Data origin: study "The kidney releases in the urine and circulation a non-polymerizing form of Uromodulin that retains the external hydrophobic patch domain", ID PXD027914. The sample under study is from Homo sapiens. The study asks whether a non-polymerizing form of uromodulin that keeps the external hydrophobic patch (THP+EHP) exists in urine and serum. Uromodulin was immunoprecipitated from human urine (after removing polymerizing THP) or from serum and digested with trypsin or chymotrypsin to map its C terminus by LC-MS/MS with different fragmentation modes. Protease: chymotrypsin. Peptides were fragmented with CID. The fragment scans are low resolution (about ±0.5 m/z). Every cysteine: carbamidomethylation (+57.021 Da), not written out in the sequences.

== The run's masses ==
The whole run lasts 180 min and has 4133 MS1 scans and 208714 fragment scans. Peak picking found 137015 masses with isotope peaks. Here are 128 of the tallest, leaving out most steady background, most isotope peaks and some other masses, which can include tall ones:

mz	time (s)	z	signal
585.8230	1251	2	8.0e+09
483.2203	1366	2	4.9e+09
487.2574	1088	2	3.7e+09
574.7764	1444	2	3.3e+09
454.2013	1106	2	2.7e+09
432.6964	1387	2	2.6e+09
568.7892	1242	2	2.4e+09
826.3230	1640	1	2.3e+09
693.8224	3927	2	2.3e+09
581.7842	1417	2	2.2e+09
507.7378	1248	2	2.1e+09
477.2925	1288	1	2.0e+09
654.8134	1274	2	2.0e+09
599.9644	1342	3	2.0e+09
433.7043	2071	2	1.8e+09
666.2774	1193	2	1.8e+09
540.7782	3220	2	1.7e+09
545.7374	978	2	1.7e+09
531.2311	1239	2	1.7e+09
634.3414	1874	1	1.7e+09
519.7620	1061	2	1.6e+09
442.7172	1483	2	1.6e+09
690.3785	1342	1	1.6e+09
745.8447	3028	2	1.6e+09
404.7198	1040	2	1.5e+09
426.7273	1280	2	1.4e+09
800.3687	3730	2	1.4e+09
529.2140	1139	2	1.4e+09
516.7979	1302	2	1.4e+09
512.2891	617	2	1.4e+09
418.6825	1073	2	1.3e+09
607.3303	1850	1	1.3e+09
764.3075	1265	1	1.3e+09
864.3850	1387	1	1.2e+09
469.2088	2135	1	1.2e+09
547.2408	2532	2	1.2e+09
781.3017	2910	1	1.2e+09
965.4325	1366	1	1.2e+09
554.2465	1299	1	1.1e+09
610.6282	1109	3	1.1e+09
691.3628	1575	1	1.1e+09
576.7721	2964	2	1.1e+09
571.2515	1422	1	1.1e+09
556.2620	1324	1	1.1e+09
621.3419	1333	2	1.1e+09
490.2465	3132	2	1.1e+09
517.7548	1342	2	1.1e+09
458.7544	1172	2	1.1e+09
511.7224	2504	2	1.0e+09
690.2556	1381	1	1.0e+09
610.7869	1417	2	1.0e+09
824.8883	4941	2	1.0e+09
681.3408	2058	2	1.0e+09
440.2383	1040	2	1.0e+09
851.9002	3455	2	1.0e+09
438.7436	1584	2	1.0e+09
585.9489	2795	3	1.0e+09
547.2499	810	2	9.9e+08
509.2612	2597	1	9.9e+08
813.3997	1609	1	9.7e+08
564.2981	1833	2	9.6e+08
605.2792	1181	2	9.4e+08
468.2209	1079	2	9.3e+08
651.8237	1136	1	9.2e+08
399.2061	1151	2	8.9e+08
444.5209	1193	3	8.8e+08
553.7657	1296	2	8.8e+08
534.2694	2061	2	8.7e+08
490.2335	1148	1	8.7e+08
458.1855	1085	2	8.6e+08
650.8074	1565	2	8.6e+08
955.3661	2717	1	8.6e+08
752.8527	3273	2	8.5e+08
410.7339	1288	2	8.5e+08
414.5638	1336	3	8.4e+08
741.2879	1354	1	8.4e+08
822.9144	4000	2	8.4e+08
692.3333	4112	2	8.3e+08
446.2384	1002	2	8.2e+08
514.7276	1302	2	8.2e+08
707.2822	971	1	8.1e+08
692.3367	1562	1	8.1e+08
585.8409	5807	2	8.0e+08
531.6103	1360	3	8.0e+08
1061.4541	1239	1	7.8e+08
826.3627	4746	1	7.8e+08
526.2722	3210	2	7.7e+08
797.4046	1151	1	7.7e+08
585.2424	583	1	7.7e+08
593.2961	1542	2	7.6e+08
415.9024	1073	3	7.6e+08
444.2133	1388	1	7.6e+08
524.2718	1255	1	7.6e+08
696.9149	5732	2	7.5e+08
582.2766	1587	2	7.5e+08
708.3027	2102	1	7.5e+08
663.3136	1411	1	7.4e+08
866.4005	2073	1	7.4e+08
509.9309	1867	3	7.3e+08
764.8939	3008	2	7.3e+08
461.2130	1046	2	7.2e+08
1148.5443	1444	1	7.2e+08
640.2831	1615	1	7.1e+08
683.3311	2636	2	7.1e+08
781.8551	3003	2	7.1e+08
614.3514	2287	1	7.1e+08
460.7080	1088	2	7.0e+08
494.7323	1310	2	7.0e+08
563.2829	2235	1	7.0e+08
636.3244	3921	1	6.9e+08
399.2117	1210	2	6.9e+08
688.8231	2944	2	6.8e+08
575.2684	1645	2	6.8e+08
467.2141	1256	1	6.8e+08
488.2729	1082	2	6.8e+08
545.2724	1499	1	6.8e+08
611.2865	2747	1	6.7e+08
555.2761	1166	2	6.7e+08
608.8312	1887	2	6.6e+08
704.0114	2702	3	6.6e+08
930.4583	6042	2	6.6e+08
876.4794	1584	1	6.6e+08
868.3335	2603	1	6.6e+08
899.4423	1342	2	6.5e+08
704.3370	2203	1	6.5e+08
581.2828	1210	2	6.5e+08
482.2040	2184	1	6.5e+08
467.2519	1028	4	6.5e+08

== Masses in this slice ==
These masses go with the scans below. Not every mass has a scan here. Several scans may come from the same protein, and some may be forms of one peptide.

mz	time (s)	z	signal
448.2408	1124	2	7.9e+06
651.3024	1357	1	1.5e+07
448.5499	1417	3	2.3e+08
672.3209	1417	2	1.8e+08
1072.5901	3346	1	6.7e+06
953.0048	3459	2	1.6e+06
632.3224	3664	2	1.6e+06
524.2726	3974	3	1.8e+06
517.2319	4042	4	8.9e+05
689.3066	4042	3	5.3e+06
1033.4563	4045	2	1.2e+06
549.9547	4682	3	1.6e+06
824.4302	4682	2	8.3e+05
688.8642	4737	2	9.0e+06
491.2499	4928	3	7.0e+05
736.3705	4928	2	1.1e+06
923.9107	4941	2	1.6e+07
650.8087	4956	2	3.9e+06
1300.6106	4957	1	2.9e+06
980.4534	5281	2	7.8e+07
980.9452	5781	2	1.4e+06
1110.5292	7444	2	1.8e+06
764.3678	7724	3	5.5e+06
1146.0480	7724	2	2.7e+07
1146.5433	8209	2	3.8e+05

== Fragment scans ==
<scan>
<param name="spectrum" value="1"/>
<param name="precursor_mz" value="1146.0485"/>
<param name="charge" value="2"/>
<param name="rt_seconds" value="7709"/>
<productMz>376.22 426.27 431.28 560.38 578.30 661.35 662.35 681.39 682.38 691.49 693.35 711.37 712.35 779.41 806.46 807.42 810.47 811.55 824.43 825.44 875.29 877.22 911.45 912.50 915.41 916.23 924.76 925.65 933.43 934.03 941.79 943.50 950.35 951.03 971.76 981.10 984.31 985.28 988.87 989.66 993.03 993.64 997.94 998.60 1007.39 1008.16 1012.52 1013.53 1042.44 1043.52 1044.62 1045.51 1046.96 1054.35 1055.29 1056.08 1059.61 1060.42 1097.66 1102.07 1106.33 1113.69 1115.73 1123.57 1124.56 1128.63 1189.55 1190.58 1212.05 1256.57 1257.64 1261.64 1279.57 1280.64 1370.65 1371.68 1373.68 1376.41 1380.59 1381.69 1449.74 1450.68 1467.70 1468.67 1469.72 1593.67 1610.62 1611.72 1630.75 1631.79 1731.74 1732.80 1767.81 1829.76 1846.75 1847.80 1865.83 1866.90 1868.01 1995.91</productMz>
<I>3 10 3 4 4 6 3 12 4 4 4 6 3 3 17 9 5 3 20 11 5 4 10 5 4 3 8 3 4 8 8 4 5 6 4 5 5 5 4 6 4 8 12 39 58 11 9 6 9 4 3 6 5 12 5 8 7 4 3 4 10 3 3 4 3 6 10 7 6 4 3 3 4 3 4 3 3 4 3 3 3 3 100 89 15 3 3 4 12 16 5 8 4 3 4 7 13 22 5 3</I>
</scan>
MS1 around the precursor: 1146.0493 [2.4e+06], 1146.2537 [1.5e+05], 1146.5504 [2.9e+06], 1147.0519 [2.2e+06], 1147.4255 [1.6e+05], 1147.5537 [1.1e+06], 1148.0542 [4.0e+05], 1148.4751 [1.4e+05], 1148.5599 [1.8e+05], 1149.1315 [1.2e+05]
Fragment ions: y3 (426.27), b5 (560.38), b6 (661.35), b6 M+1 (662.35), y5 (681.39), y5 M+1 (682.38), b7-H2O (806.46), b7-H2O M+1 (807.42), y6 (810.47), y6 M+1 (811.55), b7 (824.43), b7 M+1 (825.44), y7 (911.45), y7 M+1 (912.50), b17^2 (1007.39), y8 (1012.52), y8 M+1 (1013.53), y17^2 (1054.35), y9-H2O (1123.57), y10 (1256.57), y10 M+1 (1257.64), b11-H2O (1261.64), b11 (1279.57), b11 M+1 (1280.64), y11 (1370.65), y11 M+1 (1371.68), b12 (1380.59), b12 M+1 (1381.69), y12-H2O (1449.74), y12-NH3 (1450.68), y12 (1467.70), y12 M+1 (1468.67), b14-NH3 (1593.67), b14 (1610.62), b14 M+1 (1611.72), y13 (1630.75), y14 (1731.74), y15-NH3 (1829.76), y15 (1846.75), b16-H2O (1847.80), b16 (1865.83), b17-NH3 (1995.91)
Candidate sequences:
#1 AIFLDTYPNDETTERVFPY | confident

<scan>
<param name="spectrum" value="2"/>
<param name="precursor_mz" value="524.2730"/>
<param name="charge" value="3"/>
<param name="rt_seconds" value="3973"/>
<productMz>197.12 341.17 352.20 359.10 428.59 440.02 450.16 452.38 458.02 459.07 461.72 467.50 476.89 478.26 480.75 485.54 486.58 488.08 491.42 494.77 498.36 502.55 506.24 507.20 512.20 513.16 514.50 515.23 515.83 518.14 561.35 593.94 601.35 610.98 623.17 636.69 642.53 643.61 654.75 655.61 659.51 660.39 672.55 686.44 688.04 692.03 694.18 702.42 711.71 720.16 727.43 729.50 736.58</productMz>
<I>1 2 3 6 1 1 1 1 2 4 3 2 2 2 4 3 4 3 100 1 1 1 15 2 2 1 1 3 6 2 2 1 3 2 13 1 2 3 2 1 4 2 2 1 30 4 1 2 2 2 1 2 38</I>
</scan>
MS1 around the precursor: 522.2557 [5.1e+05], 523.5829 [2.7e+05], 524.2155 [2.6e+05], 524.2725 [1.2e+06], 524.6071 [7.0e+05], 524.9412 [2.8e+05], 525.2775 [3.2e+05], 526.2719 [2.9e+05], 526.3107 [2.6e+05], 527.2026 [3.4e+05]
Fragment ions: y9^2 (488.08), y14^3 (491.42), b12^2 (623.17), y12^2 (659.51), y13^2 (688.04), b13^2 (692.03), y14^2 (736.58)
Candidate sequences:
#1 VPGPVFGSKDNFHGL | confident

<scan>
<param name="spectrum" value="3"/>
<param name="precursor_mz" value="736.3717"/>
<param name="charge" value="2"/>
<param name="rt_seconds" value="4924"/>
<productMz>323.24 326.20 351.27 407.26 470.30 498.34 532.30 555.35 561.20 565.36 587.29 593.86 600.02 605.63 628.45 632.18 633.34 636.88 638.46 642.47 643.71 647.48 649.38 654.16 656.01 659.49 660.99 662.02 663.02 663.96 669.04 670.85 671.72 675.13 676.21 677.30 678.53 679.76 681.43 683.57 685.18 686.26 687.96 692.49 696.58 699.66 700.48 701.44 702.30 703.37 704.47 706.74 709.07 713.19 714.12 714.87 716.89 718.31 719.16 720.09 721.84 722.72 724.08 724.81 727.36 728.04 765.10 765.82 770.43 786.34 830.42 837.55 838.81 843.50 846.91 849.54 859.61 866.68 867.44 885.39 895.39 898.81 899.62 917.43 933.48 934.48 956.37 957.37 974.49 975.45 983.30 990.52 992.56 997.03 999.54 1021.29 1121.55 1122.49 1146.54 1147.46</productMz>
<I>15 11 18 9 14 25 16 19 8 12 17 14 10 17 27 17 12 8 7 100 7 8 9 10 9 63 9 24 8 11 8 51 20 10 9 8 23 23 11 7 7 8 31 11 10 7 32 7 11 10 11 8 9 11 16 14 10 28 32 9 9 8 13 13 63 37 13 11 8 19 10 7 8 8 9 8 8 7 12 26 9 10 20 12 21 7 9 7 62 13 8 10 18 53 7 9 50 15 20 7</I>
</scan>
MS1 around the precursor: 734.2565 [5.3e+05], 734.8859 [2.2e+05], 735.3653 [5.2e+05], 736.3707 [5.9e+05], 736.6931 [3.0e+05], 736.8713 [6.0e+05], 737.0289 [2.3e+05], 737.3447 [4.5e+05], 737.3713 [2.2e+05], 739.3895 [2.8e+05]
Fragment ions: a4 (323.24), y3 (326.20), b4 (351.27), a5 (470.30), b5 (498.34), b6 (555.35), y5 (587.29), b7 or b12^2 (642.47), y12^2 (659.49), b13^2 (670.85), y13^2 (687.96), y6 (702.30), p-H2O^2 (727.36), b8 (770.43), y7 (830.42), b9-H2O (867.44), b9 (885.39), y8 (917.43), y9 (974.49), y9 M+1 (975.45), b10 (999.54), y10 (1121.55), y10 M+1 (1122.49), b11 (1146.54), b11 M+1 (1147.46)
Candidate sequences:
#1 PGPVFGSKDNFHGL | confident

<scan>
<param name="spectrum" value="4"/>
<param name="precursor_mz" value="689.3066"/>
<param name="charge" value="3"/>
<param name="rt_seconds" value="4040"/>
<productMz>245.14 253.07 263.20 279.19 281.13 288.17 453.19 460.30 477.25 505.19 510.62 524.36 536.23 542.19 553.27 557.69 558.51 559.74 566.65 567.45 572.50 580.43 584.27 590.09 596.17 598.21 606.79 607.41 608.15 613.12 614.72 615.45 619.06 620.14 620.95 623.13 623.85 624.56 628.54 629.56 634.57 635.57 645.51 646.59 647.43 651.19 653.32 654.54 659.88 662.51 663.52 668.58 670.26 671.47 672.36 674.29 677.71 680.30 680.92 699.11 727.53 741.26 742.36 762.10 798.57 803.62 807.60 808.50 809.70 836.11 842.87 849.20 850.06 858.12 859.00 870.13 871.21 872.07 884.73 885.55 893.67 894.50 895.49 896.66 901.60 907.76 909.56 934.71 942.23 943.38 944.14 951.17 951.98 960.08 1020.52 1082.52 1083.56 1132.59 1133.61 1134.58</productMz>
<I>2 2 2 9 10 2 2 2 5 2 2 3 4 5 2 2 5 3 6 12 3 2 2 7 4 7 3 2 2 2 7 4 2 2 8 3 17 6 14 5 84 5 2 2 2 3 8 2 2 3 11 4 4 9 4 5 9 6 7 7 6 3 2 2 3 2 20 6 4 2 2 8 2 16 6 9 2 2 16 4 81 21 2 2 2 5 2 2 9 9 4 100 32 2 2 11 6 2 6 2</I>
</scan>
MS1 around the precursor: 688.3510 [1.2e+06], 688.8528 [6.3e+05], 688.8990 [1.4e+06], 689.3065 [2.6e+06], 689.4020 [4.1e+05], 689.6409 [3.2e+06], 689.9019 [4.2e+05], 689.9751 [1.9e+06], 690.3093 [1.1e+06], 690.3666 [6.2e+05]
Fragment ions: y2 (281.13), y4 (453.19), b10^2 (606.79), b17^3 (634.57), b11^2 (663.52), y6 (670.26), b13^2 (727.53), y7 (741.26), b14^2 (807.60), b15^2 (858.12), b16^2 (893.67), b17^2 (951.17)
Candidate sequences:
#1 DHSKDGRWTELAGCTADF | confident

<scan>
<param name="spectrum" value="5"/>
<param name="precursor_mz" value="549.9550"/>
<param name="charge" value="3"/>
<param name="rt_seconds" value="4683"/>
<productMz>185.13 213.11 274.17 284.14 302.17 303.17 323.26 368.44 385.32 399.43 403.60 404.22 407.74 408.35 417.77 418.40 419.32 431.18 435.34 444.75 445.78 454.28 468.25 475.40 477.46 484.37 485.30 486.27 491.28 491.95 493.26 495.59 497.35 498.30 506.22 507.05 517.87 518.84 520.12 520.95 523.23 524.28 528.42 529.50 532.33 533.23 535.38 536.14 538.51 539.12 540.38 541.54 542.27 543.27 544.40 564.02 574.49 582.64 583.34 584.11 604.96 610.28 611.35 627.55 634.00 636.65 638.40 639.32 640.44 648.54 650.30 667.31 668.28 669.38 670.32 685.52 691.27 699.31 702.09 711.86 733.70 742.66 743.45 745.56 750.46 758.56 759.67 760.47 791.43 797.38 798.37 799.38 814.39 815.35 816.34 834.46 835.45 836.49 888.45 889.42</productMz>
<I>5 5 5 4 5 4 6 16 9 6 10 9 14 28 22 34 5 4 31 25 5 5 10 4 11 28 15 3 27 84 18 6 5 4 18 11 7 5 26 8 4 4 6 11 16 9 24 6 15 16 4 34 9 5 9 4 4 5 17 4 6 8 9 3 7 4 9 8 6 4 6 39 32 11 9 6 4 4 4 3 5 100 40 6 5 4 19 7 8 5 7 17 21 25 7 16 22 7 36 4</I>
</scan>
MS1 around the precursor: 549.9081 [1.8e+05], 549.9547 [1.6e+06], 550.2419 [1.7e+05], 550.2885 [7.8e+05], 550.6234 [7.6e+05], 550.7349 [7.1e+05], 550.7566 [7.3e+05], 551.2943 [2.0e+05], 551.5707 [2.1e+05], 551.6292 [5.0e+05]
Fragment ions: b7^2 (368.44), b3 (385.32), y7^2 (407.74), b8^2 (417.77), b4 (484.37), b9^2 (491.28), b10^2 (520.12), y4 (523.23), y5 (610.28), b6 (638.40), y6 (667.31), y7 (814.39), b8 (834.46)
Candidate sequences:
#1 DRLVPGPVFGSKDNF | confident

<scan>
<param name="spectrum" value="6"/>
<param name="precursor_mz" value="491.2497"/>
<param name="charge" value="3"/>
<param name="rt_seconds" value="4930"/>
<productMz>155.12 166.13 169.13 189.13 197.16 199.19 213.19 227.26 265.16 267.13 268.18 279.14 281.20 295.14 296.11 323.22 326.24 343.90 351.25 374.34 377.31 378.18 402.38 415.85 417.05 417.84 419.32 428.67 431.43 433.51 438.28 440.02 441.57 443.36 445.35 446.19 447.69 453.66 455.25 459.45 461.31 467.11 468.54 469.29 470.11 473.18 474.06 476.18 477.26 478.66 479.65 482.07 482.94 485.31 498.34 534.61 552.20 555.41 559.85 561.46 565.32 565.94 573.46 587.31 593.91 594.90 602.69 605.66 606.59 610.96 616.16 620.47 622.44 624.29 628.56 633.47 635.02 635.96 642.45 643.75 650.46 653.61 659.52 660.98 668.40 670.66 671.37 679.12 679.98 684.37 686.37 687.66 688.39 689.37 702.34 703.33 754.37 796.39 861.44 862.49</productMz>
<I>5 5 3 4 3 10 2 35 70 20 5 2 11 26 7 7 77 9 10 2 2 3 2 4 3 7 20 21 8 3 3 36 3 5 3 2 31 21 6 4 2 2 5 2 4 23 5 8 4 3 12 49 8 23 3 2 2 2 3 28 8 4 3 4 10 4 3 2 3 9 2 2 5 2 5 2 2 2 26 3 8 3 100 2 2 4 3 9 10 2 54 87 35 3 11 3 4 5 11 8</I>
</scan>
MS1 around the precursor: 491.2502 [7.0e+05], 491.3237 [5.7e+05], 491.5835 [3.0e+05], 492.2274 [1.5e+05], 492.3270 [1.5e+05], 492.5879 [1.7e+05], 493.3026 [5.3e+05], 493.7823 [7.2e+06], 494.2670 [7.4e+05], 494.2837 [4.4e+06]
The same neutral mass as scan 3, in a different charge state and at about the same time. Recurring here: that scan's b4, b5, b6, y3, y5, y6, y12^2 and y13^2.
Fragment ions: b2 (155.12), y2 (189.13), y3 (326.24), b4 (351.25), b12^3 (428.67), y12^3 (440.02), b13^3 (447.69), y4 (473.18), y4 M+1 (474.06), p-H2O^3 (485.31), b5 (498.34), b6 (555.41), y10^2 (561.46), y5 (587.31), y11^2 (610.96), b7 or b12^2 (642.45), y12^2 (659.52), y13-H2O^2 (679.12), y13^2 (687.66), y6 (702.34), y6 M+1 (703.33)
Candidate sequences:
#1 PGPVFGSKDNFHGL | confident

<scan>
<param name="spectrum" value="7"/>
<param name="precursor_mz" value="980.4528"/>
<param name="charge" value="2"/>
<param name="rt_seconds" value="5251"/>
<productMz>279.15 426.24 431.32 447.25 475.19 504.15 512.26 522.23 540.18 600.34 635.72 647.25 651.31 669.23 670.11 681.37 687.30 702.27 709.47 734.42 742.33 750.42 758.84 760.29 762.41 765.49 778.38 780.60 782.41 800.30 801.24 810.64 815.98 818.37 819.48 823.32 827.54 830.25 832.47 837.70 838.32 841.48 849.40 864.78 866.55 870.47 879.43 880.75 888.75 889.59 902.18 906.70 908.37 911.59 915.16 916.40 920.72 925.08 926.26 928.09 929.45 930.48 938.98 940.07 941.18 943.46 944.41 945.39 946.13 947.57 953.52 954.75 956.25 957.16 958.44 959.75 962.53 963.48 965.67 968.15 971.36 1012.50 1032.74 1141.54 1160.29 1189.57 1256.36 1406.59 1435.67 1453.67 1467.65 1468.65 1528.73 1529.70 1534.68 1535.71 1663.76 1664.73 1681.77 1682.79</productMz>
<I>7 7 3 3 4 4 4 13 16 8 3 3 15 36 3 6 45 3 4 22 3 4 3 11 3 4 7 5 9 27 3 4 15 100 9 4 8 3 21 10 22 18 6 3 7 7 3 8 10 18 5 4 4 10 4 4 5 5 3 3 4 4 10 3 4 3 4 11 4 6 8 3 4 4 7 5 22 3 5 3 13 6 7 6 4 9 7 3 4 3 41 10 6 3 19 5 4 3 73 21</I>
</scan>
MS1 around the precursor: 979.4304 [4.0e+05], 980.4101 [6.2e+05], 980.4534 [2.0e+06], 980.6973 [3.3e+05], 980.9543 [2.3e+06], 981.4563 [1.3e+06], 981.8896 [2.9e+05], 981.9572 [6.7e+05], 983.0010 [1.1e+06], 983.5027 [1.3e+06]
Relative to scan 1, this peptide measures about 331.19 Da lighter. Shared peaks include that scan's y3, y5, y7, y8 and y12. Shifted by that mass, divided by the ion's charge: that scan's b16 to 1534.68 (b13 here), b17^2 to 841.48 (b14^2 here).
Fragment ions: y2 (279.15), y3 (426.24), b4-H2O (475.19), y5 (681.37), b6-NH3 (687.30), y12^2 (734.42), y13^2 (815.98), b14^2 (841.48), y7 (911.59), b8-H2O (930.48), p-H2O^2 (971.36), y8 (1012.50), y9 (1141.54), b12 (1435.67), y12 (1467.65), y12 M+1 (1468.65), b13 (1534.68), b13 M+1 (1535.71), b14-H2O (1663.76), b14 (1681.77), b14 M+1 (1682.79)
Candidate sequences:
#1 LDTYPNDETTERVFPY | confident

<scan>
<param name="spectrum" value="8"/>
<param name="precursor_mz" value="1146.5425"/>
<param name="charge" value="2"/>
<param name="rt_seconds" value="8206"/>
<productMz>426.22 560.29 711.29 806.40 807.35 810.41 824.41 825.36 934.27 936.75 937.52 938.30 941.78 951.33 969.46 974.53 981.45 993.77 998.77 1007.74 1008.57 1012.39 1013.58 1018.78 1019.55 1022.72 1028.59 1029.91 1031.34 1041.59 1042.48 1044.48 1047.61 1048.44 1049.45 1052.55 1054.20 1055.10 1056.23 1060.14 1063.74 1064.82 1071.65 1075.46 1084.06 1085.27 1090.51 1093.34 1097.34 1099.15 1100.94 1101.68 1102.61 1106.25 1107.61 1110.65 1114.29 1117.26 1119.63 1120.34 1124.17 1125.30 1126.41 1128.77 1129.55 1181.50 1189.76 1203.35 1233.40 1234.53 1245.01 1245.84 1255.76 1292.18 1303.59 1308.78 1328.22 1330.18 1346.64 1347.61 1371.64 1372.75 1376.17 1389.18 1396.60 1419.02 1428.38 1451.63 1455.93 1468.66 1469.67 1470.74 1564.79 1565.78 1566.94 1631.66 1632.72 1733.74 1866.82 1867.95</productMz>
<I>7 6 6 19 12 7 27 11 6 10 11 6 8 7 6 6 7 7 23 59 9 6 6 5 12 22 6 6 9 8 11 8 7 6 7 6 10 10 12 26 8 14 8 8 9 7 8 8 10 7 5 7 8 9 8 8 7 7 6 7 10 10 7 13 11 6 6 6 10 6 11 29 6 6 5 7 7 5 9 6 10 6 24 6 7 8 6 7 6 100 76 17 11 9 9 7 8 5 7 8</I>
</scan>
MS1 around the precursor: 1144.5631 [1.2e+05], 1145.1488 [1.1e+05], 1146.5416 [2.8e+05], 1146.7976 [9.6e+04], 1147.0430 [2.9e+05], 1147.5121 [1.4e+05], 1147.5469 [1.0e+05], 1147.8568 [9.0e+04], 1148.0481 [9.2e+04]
Compared with scan 1, this peptide measures about 0.99 Da heavier. The peaks in common include that scan's b5, b7, b17^2, y3, y6 and y8.
Fragment ions: y3 (426.22), b5 (560.29), b7-H2O (806.40), b7-H2O M+1 (807.35), y6 (810.41), b7 (824.41), b7 M+1 (825.36), b17^2 (1007.74), y8 (1012.39), b9-NH3 (1019.55), b18^2 (1056.23), y11 (1371.64), y11 M+1 (1372.75), y12-NH3 (1451.63), y12 (1468.66), y12 M+1 (1469.67), y13 (1631.66), y13 M+1 (1632.72), b16 (1866.82), b16 M+1 (1867.95)
Candidate sequences:
#1 AIFLDTYPN[Deamidated]DETTERVFPY | fairly confident

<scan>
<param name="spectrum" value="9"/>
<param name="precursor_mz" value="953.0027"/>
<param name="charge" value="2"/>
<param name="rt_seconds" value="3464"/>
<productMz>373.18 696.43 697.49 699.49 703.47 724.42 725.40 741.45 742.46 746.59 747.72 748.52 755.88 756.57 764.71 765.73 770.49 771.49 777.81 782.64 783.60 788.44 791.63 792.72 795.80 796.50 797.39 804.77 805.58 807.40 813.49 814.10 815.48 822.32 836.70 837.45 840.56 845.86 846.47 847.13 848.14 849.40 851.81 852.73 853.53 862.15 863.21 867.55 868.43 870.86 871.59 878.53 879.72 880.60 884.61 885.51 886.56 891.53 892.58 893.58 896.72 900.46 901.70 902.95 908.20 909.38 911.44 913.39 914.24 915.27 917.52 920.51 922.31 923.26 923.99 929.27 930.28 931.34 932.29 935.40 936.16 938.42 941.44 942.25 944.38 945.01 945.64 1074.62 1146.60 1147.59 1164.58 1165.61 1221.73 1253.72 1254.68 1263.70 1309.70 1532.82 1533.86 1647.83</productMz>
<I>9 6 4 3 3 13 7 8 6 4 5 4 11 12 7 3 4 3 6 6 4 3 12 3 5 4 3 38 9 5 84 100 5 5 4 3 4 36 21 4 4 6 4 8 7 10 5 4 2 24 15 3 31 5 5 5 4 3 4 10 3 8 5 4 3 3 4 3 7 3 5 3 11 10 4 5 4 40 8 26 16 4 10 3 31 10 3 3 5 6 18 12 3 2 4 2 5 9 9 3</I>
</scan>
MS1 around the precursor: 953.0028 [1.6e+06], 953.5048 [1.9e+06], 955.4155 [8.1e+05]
Fragment ions: b3 (373.18), b6-NH3 (724.42), b6-NH3 M+1 (725.40), b6 (741.45), b14^2 (755.88), b15^2 (813.49), b8-NH3 (878.53), y16-H2O^2 (893.58), y8 (913.39), p-H2O^2 (944.38), b10-NH3 (1074.62), y11-H2O (1146.60), y11-NH3 (1147.59), y11 (1164.58), y11 M+1 (1165.61), b11-NH3 (1221.73), y12 (1263.70), y14 (1532.82), y14 M+1 (1533.86), y15 (1647.83)
Candidate sequences:
#1 TRDRLVPGPVFGSKDNF | confident

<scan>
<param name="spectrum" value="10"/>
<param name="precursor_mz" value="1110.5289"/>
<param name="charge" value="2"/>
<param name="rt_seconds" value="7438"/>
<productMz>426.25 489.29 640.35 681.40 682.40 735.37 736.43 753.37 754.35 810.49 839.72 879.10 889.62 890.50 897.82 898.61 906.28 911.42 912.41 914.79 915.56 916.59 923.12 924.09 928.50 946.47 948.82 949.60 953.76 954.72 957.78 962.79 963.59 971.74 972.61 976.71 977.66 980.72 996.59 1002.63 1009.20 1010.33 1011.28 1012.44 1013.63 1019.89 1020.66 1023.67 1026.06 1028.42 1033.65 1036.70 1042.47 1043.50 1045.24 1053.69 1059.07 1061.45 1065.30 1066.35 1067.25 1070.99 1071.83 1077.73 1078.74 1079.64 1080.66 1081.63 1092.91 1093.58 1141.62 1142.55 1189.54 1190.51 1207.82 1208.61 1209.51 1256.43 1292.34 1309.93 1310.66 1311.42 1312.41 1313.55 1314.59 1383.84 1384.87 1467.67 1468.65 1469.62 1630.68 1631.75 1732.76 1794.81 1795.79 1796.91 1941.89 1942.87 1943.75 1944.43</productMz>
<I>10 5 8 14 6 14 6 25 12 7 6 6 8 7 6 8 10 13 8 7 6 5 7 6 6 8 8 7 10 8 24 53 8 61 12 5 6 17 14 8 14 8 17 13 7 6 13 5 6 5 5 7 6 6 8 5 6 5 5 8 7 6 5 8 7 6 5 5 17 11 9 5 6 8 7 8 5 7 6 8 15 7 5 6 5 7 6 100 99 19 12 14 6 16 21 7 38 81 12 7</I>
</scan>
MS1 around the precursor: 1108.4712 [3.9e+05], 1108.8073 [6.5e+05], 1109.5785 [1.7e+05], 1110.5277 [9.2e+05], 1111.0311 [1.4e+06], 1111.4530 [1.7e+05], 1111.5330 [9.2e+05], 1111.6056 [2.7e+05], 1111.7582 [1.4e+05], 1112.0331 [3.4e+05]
Relative to scan 1, this peptide measures about 71.04 Da lighter. The peaks in common include that scan's y3, y5, y6, y7, y8, y12 and y13. Shifted by that mass: that scan's b5 to 489.29 (b4 here), b7 to 753.37 (b6 here), b11 to 1208.61 (b10 here), b16 to 1794.81 (b15 here).
Fragment ions: y3 (426.25), b4 (489.29), y5 (681.40), y5 M+1 (682.40), b6-H2O (735.37), b6-H2O M+1 (736.43), b6 (753.37), b6 M+1 (754.35), y6 (810.49), y7 (911.42), y7 M+1 (912.41), b8-H2O (946.47), b16^2 or y16-H2O^2 (971.74), y16^2 (980.72), y8 (1012.44), y8 M+1 (1013.63), b9-H2O (1061.45), y9 (1141.62), y9 M+1 (1142.55), b10-H2O (1190.51), b10 (1208.61), b10 M+1 (1209.51), y12 (1467.67), y12 M+1 (1468.65), y13 (1630.68), y13 M+1 (1631.75), b15 (1794.81), b15 M+1 (1795.79), b16 (1941.89), y16-NH3 (1942.87), y16-NH3 M+1 (1943.75)
Candidate sequences:
#1 IFLDTYPNDETTERVFPY | confident

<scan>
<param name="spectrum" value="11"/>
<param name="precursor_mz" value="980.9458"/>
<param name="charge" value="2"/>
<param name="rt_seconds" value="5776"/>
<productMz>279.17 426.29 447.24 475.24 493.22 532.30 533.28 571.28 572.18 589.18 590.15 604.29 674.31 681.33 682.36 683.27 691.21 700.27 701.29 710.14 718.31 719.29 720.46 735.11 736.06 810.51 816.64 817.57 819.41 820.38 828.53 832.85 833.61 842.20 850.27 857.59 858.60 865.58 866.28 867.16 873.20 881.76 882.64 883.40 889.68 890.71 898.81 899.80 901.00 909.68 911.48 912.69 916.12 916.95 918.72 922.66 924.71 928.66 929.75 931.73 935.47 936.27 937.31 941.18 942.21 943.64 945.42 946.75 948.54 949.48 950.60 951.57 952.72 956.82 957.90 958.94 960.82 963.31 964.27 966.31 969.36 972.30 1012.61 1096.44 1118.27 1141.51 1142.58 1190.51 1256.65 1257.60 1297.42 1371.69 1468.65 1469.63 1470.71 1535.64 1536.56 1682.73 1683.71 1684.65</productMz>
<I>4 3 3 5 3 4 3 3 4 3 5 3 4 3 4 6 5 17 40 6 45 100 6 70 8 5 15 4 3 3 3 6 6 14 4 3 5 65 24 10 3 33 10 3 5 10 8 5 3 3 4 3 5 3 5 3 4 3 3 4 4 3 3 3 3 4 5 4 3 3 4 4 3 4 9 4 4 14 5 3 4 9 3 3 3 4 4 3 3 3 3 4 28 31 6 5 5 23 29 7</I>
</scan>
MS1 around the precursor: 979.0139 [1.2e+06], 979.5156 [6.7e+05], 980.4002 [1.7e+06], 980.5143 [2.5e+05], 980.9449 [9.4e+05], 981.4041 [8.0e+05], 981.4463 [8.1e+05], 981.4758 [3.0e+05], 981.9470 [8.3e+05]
Compared with scan 7, this peptide measures about 0.99 Da heavier. The peaks in common include that scan's y2, y3, y5, y7, y8 and y9.
Fragment ions: y2 (279.17), y3 (426.29), b4-H2O (475.24), b4 (493.22), b5-H2O (572.18), b5 (590.15), y5 (681.33), b12^2 (719.29), y12^2 (735.11), y6 (810.51), y13^2 (816.64), b7 (820.38), b14^2 (842.20), b15^2 (890.71), y7 (911.48), y8 (1012.61), y9 (1141.51), y10 (1256.65), y10 M+1 (1257.60), y11 (1371.69), y12 (1468.65), y12 M+1 (1469.63), b13 (1535.64), b13 M+1 (1536.56), b14 (1682.73), b14 M+1 (1683.71)
Candidate sequences:
#1 LDTYPN[Deamidated]DETTERVFPY | fairly confident

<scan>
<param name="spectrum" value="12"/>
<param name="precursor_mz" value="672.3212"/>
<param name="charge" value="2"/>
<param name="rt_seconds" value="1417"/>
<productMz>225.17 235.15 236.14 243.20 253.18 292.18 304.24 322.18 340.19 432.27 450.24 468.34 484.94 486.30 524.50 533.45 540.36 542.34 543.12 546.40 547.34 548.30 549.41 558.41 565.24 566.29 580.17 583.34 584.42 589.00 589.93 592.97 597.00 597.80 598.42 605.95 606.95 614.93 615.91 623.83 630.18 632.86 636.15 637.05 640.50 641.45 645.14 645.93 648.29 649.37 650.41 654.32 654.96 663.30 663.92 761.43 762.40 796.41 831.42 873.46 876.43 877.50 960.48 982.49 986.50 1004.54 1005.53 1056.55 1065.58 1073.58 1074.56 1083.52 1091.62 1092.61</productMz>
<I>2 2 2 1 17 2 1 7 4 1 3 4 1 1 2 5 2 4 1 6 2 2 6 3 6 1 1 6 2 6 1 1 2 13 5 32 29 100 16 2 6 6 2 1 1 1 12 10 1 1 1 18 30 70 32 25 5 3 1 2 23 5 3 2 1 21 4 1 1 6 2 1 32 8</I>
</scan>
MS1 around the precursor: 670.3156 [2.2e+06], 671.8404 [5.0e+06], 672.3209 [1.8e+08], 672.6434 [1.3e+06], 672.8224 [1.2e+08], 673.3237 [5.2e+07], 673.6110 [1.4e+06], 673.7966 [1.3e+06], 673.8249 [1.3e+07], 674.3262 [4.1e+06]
Fragment ions: a2 (225.17), b2-H2O (235.15), b2-NH3 (236.14), b2 (253.18), b3-H2O (322.18), b3 (340.19), b4-H2O (450.24), b4 (468.34), y9^2 (546.40), b5-H2O (565.24), b5 (583.34), b5 M+1 (584.42), b10-H2O^2 (597.80), y10-H2O^2 (605.95), y10^2 (614.93), p-H2O^2 (663.30), y6 (761.43), y6 M+1 (762.40), b7 (796.41), y7 (876.43), y7 M+1 (877.50), y8 (1004.54), y8 M+1 (1005.53), y9-H2O (1073.58), y9 (1091.62), y9 M+1 (1092.61)
Candidate sequences:
#1 DHSKDGRWTEL | confident

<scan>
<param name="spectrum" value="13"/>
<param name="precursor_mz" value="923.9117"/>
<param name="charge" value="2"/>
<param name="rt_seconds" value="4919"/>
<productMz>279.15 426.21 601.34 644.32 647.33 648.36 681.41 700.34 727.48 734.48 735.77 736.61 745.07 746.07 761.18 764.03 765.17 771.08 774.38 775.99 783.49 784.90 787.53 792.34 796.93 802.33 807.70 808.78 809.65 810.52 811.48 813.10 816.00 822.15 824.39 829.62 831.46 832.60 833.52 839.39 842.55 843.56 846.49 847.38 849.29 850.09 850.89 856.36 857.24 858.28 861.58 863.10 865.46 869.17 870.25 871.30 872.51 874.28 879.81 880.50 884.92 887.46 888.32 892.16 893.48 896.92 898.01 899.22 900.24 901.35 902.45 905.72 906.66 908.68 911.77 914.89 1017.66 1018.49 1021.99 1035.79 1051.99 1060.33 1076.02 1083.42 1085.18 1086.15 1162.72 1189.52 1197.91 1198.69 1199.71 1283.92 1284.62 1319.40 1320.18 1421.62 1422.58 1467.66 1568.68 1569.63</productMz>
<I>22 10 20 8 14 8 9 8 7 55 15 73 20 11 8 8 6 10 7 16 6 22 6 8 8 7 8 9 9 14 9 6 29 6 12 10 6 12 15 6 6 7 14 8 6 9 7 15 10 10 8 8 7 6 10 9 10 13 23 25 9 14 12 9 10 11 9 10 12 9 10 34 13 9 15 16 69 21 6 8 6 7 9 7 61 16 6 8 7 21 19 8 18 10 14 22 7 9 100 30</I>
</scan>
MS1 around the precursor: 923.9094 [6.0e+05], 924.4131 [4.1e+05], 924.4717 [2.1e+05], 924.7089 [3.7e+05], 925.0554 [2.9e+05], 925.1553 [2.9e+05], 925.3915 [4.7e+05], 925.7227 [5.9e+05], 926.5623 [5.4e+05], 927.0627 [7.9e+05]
Relative to scan 7, this peptide measures about 113.08 Da lighter. The peaks in common include scan 7's y2, y3, y5, y12, y12^2 and y13^2. Moved by the same mass: scan 7's b13 to 1421.62 (b12 here), b14 to 1568.68 (b13 here).
Fragment ions: y2 (279.15), y3 (426.21), y5 (681.41), y12^2 (734.48), y6-H2O (792.34), y6 (810.52), y6 M+1 (811.48), y13^2 (816.00), y7-H2O (893.48), p-H2O^2 (914.89), b12 (1421.62), b12 M+1 (1422.58), y12 (1467.66), b13 (1568.68), b13 M+1 (1569.63)
Candidate sequences:
#1 DTYPNDETTERVFPY | confident

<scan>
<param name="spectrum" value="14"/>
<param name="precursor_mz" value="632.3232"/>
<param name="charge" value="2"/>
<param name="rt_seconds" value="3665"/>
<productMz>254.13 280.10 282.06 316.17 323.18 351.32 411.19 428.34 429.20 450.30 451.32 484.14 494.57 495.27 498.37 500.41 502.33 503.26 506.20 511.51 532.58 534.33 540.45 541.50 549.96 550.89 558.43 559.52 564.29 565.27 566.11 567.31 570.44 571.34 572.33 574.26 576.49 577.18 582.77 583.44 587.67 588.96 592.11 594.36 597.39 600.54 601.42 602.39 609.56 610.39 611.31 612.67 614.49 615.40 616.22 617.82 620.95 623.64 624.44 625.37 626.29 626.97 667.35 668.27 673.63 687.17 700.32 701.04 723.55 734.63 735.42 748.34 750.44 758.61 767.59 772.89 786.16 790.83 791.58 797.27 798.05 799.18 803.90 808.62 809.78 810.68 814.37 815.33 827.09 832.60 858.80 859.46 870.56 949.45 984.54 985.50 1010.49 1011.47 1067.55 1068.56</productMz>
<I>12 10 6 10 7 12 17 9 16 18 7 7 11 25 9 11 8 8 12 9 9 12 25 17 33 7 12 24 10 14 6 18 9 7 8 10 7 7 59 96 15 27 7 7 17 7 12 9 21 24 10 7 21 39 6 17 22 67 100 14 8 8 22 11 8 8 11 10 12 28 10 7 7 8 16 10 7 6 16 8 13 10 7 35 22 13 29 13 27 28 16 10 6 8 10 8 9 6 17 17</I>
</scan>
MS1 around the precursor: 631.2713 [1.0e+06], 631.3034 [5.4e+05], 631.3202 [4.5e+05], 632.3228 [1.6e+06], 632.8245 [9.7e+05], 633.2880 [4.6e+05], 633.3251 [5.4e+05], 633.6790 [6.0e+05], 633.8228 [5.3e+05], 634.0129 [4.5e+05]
Compared with scan 5, the neutral mass is about 384.21 Da lighter. Recurring here: scan 5's y5, y6 and y7. Shifted by that mass: scan 5's b6 to 254.13 (b3 here), b8 to 450.30 (b5 here).
Fragment ions: b3 (254.13), y2 (280.10), a4 (323.18), b4 (351.32), b5 (450.30), y10^2 (534.33), b11^2 (549.96), y11^2 (582.77), b6 (597.39), y5 (610.39), y5 M+1 (611.31), p-H2O^2 (623.64), y6 (667.35), y6 M+1 (668.27), y7 (814.37), y7 M+1 (815.33), b10 (984.54), b10 M+1 (985.50), y9 (1010.49), y9 M+1 (1011.47), y10 (1067.55)
Candidate sequences:
#1 VPGPVFGSKDNF | confident

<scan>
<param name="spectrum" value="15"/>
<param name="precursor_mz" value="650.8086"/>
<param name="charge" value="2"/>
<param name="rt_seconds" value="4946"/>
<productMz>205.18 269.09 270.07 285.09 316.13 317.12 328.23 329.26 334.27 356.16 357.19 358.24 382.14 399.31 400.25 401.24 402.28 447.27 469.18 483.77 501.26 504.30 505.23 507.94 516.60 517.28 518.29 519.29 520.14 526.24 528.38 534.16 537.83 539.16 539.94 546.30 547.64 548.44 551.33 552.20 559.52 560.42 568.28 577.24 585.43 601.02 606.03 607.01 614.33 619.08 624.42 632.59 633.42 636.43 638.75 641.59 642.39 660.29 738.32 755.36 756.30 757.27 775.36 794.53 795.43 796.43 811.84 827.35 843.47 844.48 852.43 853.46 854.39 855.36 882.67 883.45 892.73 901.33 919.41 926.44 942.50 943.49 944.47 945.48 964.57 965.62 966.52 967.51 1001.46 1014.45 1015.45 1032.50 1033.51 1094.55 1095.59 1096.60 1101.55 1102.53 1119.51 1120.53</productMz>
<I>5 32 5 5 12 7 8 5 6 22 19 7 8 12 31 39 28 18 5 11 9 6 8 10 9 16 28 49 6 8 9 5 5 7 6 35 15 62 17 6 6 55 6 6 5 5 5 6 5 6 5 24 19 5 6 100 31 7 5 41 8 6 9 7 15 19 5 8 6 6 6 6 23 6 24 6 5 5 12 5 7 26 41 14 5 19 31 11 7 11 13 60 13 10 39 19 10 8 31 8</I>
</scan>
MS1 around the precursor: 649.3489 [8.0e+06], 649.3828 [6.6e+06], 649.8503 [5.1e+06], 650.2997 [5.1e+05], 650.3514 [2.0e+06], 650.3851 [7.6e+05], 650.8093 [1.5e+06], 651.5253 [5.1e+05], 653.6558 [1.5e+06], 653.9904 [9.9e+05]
Fragment ions: y2 (269.09), y3 (382.14), b4 (447.27), y4 (469.18), a5 (518.29), y5 (526.24), b5-H2O (528.38), b5 (546.30), p-H2O^2 (641.59), b6 (660.29), y7-NH3 (738.32), y7 (755.36), y7 M+1 (756.30), b7 (775.36), y8 (854.39), y8 M+1 (855.36), b9-H2O (901.33), b9 (919.41), y9 (1001.46), b10-H2O (1014.45), b10-NH3 (1015.45), b10 (1032.50), b10 M+1 (1033.51), b11-H2O (1101.55), b11 (1119.51), b11 M+1 (1120.53)
Candidate sequences:
#1 ISVM[Oxidation]VNN[Deamidated]GSLSY | confident

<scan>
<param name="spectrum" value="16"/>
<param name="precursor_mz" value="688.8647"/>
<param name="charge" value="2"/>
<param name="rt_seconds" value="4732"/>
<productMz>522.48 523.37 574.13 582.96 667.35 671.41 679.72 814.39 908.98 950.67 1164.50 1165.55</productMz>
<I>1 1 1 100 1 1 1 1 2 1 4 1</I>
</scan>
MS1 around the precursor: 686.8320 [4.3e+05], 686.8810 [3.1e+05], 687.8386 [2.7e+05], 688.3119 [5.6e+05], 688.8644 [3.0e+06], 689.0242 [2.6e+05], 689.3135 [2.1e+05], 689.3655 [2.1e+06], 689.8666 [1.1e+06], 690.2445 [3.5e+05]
Fragment ions: y11^2 (582.96), y11 (1164.50), y11 M+1 (1165.55)
Candidate sequences:
#1 LVPGPVFGSKDNF | fairly confident

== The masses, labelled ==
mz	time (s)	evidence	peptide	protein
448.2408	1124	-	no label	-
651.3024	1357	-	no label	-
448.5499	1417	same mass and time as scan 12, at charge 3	DHSKDGRWTEL	LMAN2
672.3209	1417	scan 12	DHSKDGRWTEL	LMAN2
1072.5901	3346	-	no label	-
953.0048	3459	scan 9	TRDRLVPGPVFGSKDNF	LMAN2
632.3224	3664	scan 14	VPGPVFGSKDNF	LMAN2
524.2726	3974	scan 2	VPGPVFGSKDNFHGL	LMAN2
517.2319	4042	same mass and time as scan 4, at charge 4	DHSKDGRWTELAGCTADF	LMAN2
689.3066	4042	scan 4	DHSKDGRWTELAGCTADF	LMAN2
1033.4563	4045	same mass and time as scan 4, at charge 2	DHSKDGRWTELAGCTADF	LMAN2
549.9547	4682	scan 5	DRLVPGPVFGSKDNF	LMAN2
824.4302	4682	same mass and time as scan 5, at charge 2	DRLVPGPVFGSKDNF	LMAN2
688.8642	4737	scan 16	LVPGPVFGSKDNF	LMAN2
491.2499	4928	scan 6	PGPVFGSKDNFHGL	LMAN2
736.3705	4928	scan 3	PGPVFGSKDNFHGL	LMAN2
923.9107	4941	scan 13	DTYPNDETTERVFPY	LMAN2
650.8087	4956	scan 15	ISVM[Oxidation]VNN[Deamidated]GSLSY	LMAN2
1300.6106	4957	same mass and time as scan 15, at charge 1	ISVM[Oxidation]VNN[Deamidated]GSLSY	LMAN2
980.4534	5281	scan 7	LDTYPNDETTERVFPY	LMAN2
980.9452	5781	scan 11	LDTYPN[Deamidated]DETTERVFPY	LMAN2
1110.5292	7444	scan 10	IFLDTYPNDETTERVFPY	LMAN2
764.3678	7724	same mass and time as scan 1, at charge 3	AIFLDTYPNDETTERVFPY	LMAN2
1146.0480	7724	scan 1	AIFLDTYPNDETTERVFPY	LMAN2
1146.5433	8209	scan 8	AIFLDTYPN[Deamidated]DETTERVFPY	LMAN2

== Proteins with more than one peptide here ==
- Scans 1, 2, 3, 4, 5, 6, 7, 8, 9, 10, 11, 12, 13, 14, 15 and 16: 13 peptides of Vesicular integral-membrane protein VIP36 (LMAN2, Q12907). These scans cover residues 138-206 of its 356 residues.